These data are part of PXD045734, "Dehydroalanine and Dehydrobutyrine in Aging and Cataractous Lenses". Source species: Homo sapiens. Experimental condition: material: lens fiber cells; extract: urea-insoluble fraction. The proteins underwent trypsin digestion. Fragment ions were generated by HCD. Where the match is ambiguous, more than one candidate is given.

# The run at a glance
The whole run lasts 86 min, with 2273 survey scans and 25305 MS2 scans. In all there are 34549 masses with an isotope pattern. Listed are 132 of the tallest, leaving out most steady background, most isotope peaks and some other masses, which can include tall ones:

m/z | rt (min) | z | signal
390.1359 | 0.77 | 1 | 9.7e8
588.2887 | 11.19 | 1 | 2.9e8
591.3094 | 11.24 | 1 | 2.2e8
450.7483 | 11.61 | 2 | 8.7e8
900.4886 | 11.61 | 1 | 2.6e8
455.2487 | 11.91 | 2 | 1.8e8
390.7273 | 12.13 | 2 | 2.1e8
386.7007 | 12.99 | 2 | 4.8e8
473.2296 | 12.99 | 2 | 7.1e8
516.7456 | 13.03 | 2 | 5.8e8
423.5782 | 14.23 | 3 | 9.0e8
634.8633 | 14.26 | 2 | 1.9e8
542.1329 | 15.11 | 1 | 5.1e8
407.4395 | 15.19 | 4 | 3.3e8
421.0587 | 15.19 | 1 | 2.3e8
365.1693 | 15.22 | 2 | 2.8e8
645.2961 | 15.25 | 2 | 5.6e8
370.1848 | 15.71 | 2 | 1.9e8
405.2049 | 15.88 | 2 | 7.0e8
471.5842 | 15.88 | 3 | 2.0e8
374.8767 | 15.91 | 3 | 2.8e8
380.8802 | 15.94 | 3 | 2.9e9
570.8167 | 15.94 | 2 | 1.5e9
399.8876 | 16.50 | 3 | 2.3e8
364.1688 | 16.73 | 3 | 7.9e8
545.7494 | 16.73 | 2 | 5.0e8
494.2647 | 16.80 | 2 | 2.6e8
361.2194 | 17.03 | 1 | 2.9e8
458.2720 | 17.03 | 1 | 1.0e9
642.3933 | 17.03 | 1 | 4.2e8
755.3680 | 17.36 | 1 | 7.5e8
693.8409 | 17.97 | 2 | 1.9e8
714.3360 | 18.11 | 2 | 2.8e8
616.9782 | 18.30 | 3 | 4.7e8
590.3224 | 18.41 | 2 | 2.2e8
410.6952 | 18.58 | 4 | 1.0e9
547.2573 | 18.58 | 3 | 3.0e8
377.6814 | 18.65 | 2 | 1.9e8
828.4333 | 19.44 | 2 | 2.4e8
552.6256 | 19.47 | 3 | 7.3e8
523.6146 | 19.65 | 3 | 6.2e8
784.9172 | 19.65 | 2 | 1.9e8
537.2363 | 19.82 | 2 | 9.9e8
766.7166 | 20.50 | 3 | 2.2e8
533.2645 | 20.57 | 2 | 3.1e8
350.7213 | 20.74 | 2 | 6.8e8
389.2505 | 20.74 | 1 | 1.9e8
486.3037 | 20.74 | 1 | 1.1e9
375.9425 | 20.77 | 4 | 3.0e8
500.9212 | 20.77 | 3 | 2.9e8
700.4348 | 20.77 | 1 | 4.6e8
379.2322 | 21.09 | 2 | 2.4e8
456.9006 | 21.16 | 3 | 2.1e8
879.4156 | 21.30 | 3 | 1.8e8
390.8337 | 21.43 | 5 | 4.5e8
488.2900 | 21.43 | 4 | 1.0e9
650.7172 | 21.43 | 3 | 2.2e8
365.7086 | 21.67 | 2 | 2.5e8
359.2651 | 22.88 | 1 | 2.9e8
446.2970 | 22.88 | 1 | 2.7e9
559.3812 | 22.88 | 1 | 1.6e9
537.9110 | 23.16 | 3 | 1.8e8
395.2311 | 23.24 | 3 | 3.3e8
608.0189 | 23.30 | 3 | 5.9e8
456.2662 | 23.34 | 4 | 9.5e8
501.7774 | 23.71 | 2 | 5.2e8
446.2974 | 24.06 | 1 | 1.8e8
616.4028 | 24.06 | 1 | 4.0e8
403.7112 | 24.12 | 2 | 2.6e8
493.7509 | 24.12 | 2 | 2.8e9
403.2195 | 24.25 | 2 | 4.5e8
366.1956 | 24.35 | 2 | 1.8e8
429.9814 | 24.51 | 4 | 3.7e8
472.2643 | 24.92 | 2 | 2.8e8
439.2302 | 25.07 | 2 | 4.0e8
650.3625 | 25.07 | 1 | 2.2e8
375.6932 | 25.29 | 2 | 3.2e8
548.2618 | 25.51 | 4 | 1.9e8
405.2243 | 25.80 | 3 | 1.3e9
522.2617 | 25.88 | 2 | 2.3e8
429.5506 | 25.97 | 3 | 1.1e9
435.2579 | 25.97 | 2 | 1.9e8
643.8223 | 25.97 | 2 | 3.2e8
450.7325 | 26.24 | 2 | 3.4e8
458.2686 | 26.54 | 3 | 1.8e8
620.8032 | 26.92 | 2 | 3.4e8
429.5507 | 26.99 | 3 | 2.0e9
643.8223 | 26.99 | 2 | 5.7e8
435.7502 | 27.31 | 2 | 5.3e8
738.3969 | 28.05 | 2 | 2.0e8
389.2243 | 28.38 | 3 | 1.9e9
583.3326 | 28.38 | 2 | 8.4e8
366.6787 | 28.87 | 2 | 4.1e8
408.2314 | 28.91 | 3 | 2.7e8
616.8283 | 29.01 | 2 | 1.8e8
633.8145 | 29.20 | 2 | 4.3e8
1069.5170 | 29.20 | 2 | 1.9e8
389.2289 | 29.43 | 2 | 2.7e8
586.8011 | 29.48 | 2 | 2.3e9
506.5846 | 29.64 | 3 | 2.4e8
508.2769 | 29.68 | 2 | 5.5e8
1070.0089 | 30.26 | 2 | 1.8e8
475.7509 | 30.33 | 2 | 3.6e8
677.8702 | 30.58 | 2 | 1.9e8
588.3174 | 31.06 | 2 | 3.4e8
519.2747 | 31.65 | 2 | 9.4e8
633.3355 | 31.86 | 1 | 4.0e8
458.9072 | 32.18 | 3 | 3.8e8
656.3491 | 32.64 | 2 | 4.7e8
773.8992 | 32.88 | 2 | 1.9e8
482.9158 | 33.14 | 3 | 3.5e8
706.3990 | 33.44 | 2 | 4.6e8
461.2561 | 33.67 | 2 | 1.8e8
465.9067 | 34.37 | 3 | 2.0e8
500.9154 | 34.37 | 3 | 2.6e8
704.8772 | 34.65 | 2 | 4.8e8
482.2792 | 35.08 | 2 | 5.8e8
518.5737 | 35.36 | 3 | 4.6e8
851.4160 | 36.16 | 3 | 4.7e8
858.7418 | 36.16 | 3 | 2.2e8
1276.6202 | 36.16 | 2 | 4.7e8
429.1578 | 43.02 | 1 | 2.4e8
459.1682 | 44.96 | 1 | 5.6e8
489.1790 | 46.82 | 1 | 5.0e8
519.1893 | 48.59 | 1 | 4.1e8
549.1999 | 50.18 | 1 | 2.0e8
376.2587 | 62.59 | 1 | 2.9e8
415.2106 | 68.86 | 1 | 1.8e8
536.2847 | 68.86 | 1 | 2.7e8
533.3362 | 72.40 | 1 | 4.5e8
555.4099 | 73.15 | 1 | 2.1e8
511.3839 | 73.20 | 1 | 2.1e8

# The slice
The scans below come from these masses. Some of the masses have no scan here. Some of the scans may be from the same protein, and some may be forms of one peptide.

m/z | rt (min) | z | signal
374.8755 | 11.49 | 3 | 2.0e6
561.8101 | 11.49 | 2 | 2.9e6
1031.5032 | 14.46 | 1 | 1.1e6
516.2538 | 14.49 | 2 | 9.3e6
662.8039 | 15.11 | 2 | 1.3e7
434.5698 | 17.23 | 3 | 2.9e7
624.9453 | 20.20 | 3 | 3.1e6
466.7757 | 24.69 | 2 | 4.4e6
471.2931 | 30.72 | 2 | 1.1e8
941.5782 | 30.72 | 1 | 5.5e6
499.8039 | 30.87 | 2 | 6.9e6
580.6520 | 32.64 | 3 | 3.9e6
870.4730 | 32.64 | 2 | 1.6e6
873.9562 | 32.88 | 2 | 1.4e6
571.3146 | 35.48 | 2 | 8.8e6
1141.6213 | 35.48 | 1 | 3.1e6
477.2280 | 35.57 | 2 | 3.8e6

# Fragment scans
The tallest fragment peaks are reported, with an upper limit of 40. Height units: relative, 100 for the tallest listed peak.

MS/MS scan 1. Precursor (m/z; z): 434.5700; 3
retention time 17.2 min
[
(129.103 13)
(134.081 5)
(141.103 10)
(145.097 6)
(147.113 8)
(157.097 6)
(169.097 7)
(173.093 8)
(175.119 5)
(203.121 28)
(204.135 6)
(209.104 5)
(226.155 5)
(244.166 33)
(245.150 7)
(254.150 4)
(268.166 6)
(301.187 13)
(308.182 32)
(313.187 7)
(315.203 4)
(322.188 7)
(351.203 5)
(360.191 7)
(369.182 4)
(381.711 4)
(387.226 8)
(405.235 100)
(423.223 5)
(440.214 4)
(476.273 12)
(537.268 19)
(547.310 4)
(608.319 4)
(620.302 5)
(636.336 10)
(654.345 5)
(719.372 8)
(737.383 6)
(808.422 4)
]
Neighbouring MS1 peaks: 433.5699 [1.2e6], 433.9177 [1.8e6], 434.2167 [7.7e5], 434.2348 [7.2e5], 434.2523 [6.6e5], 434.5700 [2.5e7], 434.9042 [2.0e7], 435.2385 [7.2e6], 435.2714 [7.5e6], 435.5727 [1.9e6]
Top candidate: unidentified

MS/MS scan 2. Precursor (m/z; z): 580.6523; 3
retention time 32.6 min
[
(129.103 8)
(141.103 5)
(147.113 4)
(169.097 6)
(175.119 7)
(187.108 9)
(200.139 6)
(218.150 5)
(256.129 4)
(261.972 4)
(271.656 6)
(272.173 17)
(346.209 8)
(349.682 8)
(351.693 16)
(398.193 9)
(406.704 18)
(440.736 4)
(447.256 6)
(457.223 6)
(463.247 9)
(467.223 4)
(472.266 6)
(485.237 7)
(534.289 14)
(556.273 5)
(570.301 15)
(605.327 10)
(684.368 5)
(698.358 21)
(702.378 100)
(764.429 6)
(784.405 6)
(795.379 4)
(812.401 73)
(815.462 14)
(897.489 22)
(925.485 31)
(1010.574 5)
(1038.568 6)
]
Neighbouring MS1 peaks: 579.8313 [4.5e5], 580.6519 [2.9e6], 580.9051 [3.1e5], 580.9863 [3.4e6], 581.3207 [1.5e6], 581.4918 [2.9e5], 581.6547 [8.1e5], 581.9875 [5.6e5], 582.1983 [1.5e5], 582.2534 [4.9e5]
Top candidate: DGRGALQNIIPASTGAAK (0.99)
Protein: Glyceraldehyde-3-phosphate dehydrogenase (GAPDH, P04406)
Peak labels: 129.103 y1-H2O, 141.103 internal PA-CO, 147.113 y1, 169.097 internal PA, 200.139 y2-H2O, 218.150 y2, 256.129 internal PAS, 346.209 y4, 349.682 b7 2+, 351.693 y8 2+, 398.193 b8-NH3 2+, 406.704 b8 2+, 447.256 y5, 463.247 b9 2+, 485.237 internal PASTGA, 534.289 y6, 570.301 b6, 605.327 y7, 684.368 y8-H2O, 698.358 b7, 702.378 y8, 784.405 a8, 795.379 b8-NH3, 812.401 b8, 815.462 y9, 897.489 a9, 925.485 b9, 1010.574 a10, 1038.568 b10

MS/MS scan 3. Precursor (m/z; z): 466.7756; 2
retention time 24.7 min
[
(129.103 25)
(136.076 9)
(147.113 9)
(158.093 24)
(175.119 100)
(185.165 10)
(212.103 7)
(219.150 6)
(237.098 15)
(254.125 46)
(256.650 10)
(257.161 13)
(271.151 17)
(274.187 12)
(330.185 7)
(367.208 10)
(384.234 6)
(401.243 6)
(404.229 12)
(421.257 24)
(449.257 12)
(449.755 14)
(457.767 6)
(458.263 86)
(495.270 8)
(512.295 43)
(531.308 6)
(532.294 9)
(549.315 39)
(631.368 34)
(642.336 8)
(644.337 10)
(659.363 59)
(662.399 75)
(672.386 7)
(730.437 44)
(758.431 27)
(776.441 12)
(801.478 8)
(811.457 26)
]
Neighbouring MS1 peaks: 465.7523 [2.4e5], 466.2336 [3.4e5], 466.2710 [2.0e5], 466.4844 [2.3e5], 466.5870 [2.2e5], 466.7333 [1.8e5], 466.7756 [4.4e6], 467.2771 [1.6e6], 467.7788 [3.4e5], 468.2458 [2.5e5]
Top candidate: NRLQFVR (0.99)
Protein: Lengsin (LGSN, Q5TDP6)
Peak labels: 158.093 y1-NH3, 175.119 y1, 254.125 b2-NH3, 256.650 b4 2+, 257.161 y2-NH3, 271.151 b2, 274.187 y2, 330.185 b5 2+, 367.208 b3-NH3, 384.234 b3, 401.243 y6-NH3 2+, 404.229 y3-NH3, 421.257 y3, 457.767 precursor-H2O 2+, 458.263 precursor-NH3 2+, 495.270 b4-NH3, 512.295 b4, 531.308 y4-H2O, 532.294 y4-NH3, 549.315 y4, 631.368 a5, 642.336 b5-NH3, 659.363 b5, 662.399 y5, 730.437 a6, 758.431 b6, 801.478 y6-NH3

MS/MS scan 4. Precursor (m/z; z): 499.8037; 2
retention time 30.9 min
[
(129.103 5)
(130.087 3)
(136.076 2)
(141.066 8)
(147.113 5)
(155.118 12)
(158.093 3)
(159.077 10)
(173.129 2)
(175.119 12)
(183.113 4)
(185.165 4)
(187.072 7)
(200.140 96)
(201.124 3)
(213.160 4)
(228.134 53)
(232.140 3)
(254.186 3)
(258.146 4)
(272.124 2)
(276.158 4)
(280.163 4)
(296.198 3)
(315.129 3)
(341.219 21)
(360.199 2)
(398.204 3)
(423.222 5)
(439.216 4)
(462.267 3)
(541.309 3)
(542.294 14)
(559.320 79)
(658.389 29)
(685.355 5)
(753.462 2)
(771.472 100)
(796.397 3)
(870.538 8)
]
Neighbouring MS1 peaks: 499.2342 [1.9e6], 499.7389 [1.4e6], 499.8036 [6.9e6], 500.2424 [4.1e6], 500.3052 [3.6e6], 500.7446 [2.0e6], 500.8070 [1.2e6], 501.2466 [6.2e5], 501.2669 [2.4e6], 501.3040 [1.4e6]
Top candidate: [+57.0215]-AVLVPSSLR (0.85)
Protein: Ceramide kinase (CERK, Q8TCT0)
Peak labels: 158.093 y1-NH3, 173.129 internal SL-CO, 175.119 y1, 183.113 internal SL-H2O, 185.165 internal VL-CO, 200.140 a2, 201.124 internal SL, 213.160 internal VL, 228.134 b2, 272.124 internal PSS, 280.163 y5 2+, 341.219 b3, 462.267 y4, 541.309 y5-H2O, 542.294 y5-NH3, 559.320 y5, 658.389 y6, 753.462 y7-H2O, 771.472 y7, 870.538 y8

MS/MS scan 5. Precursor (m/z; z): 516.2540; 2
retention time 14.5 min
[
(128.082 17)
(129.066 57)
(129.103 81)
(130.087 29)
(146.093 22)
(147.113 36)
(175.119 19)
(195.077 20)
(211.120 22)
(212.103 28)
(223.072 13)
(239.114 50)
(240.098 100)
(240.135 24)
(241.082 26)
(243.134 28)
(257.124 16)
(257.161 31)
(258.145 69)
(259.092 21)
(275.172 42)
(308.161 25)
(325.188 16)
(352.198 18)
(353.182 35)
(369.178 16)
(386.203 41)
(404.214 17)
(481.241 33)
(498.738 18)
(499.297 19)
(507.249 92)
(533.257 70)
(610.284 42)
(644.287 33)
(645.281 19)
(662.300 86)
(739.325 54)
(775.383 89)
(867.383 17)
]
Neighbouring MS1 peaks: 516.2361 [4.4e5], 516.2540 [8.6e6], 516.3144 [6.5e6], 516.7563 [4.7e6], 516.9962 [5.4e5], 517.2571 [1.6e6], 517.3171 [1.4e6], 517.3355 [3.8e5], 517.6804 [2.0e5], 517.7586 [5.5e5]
Top candidate: QQLEEEQK (0.99)
Protein: Ceramide kinase (CERK, Q8TCT0)
Peak labels: 129.103 y1-H2O, 130.087 y1-NH3, 147.113 y1, 239.114 b2-H2O, 240.098 b2-NH3, 241.082 internal EE-H2O, 243.134 internal LE, 257.124 b2, 257.161 y2-H2O, 258.145 y2-NH3, 259.092 internal EE, 275.172 y2, 352.198 b3-H2O, 353.182 b3-NH3, 386.203 y3-H2O, 404.214 y3, 481.241 b4-H2O, 507.249 precursor-H2O 2+, 533.257 y4, 610.284 b5-H2O, 644.287 y5-H2O, 662.300 y5, 739.325 b6-H2O, 775.383 y6, 867.383 b7-H2O

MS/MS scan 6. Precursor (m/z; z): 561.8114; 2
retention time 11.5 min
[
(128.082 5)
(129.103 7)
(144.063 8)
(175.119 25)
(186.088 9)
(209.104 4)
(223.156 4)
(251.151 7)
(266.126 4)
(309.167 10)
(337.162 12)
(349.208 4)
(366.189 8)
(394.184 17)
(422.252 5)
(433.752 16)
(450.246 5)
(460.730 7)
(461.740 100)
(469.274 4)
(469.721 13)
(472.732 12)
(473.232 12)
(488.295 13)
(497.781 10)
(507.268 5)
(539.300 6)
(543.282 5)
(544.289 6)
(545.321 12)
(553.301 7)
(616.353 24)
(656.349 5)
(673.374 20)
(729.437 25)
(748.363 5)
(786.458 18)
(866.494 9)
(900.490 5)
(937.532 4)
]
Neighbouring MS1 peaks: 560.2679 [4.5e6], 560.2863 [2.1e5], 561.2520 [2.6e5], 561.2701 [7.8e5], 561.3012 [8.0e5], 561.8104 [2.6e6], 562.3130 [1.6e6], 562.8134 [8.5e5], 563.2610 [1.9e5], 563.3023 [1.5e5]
Top candidate: [+57.0215]-AGAHLQGGAKR (0.85)
Protein: Glyceraldehyde-3-phosphate dehydrogenase (GAPDH, P04406)
Peak labels: 175.119 y1, 186.088 b2, 266.126 internal GAH, 366.189 a4, 394.184 b4, 433.752 y8 2+, 450.246 internal AHLQ, 469.274 y9 2+, 488.295 y5, 497.781 y10 2+, 507.268 b5, 553.301 precursor-NH3 2+, 616.353 y6, 729.437 y7, 866.494 y8, 937.532 y9

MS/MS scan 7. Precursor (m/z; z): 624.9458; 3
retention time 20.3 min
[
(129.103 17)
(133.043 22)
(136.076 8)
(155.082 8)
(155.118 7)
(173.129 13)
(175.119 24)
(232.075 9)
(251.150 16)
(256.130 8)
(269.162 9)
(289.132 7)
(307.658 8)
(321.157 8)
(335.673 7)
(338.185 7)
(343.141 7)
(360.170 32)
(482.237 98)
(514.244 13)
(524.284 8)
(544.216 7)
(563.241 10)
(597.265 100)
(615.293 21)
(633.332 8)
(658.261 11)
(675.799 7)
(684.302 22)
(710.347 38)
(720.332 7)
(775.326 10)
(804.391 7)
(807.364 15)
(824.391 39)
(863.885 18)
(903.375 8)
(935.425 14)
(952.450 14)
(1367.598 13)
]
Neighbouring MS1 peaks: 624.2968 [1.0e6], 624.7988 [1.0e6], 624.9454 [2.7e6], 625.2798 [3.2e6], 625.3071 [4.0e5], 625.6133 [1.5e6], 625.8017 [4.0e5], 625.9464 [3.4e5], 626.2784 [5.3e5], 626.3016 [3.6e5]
Top candidate: none found

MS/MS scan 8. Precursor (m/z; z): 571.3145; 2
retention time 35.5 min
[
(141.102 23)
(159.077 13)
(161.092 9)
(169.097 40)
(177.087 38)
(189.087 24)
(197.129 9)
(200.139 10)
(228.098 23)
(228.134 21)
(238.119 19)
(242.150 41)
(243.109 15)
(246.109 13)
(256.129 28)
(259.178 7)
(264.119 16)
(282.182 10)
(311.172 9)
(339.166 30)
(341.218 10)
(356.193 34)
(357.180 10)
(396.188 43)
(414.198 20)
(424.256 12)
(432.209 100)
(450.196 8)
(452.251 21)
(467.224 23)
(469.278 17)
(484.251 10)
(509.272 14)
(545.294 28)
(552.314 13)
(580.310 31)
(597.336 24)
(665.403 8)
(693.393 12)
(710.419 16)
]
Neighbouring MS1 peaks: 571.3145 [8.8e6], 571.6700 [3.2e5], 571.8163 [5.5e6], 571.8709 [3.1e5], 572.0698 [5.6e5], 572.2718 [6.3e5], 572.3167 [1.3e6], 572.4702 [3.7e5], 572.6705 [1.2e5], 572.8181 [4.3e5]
Top candidate: GALQNIIPASTG (0.98)
Protein: Glyceraldehyde-3-phosphate dehydrogenase (GAPDH, P04406)
Peak labels: 141.102 internal PA-CO, 159.077 y2-H2O, 161.092 internal ST-CO, 169.097 internal PA, 177.087 y2, 189.087 internal ST, 200.139 internal NI-CO, 228.134 internal NI, 238.119 internal PAS-H2O, 242.150 b3, 243.109 internal QN, 246.109 y3-H2O, 256.129 internal PAS, 264.119 y3, 282.182 internal IPA, 341.218 internal NII, 356.193 internal LQN, 357.180 internal PAST, 414.198 y5-H2O, 432.209 y5, 467.224 b5-NH3, 469.278 internal LQNI, 484.251 b5, 545.294 y6, 580.310 b6-NH3, 597.336 b6, 693.393 b7-NH3, 710.419 b7

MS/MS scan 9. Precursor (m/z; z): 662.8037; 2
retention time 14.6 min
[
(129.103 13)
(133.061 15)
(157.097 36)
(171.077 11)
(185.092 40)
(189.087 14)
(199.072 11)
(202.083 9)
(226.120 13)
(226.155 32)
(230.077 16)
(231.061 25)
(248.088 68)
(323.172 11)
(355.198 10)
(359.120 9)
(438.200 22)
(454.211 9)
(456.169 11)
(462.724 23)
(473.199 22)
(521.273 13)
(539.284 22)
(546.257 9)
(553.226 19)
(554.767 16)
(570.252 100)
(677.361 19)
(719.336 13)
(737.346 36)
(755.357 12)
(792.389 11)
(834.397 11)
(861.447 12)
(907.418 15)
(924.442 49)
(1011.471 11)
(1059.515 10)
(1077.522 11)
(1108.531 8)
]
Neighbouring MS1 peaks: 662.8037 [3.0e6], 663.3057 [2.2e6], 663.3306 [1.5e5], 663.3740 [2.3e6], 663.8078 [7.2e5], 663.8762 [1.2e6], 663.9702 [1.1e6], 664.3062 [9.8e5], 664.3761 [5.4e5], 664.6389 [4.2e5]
Top candidate: ESPSPKEPPQDN (0.99)
Protein: Gap junction alpha-3 protein (GJA3, Q9Y6H8)
Peak labels: 133.061 y1, 157.097 internal SP-CO, 185.092 internal SP, 189.087 a2, 199.072 b2-H2O, 226.120 internal PQ, 226.155 internal PK, 230.077 y2-H2O, 231.061 y2-NH3, 248.088 y2, 323.172 internal PPQ, 355.198 internal PKE, 359.120 y3-NH3, 438.200 internal PPQD, 454.211 y8-NH3 2+, 456.169 y4-NH3, 462.724 y8 2+, 473.199 y4, 539.284 internal PSPKE, 546.257 y10-NH3 2+, 553.226 y5-NH3, 554.767 y10 2+, 570.252 y5, 677.361 internal PKEPPQ, 737.346 b7-H2O, 755.357 b7, 834.397 b8-H2O, 907.418 y8-NH3, 924.442 y8, 1011.471 y9, 1059.515 b10-H2O, 1077.522 b10, 1108.531 y10

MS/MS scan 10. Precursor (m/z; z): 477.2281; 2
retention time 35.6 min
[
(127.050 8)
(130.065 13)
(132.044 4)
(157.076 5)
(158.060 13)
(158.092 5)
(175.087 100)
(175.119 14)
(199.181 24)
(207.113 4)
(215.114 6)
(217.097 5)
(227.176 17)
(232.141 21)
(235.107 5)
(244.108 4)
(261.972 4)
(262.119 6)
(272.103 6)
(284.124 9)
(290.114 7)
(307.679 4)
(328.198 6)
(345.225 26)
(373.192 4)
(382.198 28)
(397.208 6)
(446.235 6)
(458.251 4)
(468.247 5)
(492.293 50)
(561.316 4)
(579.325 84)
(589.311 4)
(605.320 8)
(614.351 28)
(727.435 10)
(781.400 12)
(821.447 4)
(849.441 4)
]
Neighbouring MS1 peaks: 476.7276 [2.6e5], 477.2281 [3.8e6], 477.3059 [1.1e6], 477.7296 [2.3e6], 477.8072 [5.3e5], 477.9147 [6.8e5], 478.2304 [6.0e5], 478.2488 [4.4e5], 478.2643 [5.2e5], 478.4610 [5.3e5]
Top candidate: GDW[+15.9949]SFLGR (0.90)
Protein: Gap junction alpha-3 protein (GJA3, Q9Y6H8)
Peak labels: 158.092 y1-NH3, 175.119 y1, 207.113 internal SF-CO, 215.114 y2-NH3, 217.097 internal SF-H2O, 232.141 y2, 235.107 internal SF, 262.119 internal W[+15.9949]S-CO, 272.103 internal W[+15.9949]S-H2O, 290.114 internal W[+15.9949]S, 328.198 y3-NH3, 345.225 y3, 382.198 y6-H2O 2+, 492.293 y4, 561.316 y5-H2O, 579.325 y5, 781.400 y6

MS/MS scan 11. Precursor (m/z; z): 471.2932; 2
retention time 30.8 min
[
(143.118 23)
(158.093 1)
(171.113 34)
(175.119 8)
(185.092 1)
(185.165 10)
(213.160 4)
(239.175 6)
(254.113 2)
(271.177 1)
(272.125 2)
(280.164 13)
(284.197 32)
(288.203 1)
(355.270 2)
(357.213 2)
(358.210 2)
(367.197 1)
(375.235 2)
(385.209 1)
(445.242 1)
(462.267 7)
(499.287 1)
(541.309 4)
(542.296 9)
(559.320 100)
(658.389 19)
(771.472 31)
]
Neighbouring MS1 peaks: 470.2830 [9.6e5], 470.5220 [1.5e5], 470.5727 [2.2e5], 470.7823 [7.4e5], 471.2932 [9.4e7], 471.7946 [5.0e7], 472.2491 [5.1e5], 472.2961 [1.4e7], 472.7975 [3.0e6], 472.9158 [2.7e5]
Relative to scan 4, this peptide measures about 57.02 Da lighter. Recurring here: scan 4's y1, y4, y5, y5 2+, y6 and y7. Shifted by that mass: that scan's b2 to 171.113, b3 to 284.197.
Top candidate: AVLVPSSLR (0.99)
Protein: Ceramide kinase (CERK, Q8TCT0)
Peak labels: 143.118 a2, 158.093 y1-NH3, 171.113 b2, 175.119 y1, 185.092 internal PS, 185.165 internal VL-CO, 213.160 internal VL, 254.113 internal PSS-H2O, 271.177 y2-NH3, 272.125 internal PSS, 280.164 y5 2+, 284.197 b3, 288.203 y2, 358.210 y3-NH3, 375.235 y3, 385.209 internal PSSL, 445.242 y4-NH3, 462.267 y4, 541.309 y5-H2O, 542.296 y5-NH3, 559.320 y5, 658.389 y6, 771.472 y7

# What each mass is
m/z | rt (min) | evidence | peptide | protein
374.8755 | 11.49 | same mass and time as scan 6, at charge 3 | [+57.0215]-AGAHLQGGAKR | GAPDH
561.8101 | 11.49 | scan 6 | [+57.0215]-AGAHLQGGAKR | GAPDH
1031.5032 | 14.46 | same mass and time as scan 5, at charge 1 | QQLEEEQK | CERK
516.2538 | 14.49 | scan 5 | QQLEEEQK | CERK
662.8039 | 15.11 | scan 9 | ESPSPKEPPQDN | GJA3
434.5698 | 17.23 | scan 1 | unknown | -
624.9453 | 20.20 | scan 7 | unknown | -
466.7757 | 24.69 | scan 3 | NRLQFVR | LGSN
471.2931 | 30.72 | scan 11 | AVLVPSSLR | CERK
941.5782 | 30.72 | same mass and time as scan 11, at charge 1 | AVLVPSSLR | CERK
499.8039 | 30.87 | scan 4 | [+57.0215]-AVLVPSSLR | CERK
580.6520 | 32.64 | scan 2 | DGRGALQNIIPASTGAAK | GAPDH
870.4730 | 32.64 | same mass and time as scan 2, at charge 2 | DGRGALQNIIPASTGAAK | GAPDH
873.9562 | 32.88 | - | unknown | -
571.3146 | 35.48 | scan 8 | GALQNIIPASTG | GAPDH
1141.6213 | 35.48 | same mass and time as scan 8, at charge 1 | GALQNIIPASTG | GAPDH
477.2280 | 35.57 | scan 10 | GDW[+15.9949]SFLGR | GJA3

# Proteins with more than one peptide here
- Scans 2, 6 and 8: 3 peptides of Glyceraldehyde-3-phosphate dehydrogenase (GAPDH, P04406). These scans cover residues 108-118 and 198-215 of its 335 residues.
- Scans 4, 5 and 11: 2 peptides of Ceramide kinase (CERK, Q8TCT0). These scans cover residues 224-232 and 359-366 of its 537 residues.
- Scans 9 and 10: 2 peptides of Gap junction alpha-3 protein (GJA3, Q9Y6H8). These scans cover residues 2-9 and 118-129 of its 435 residues.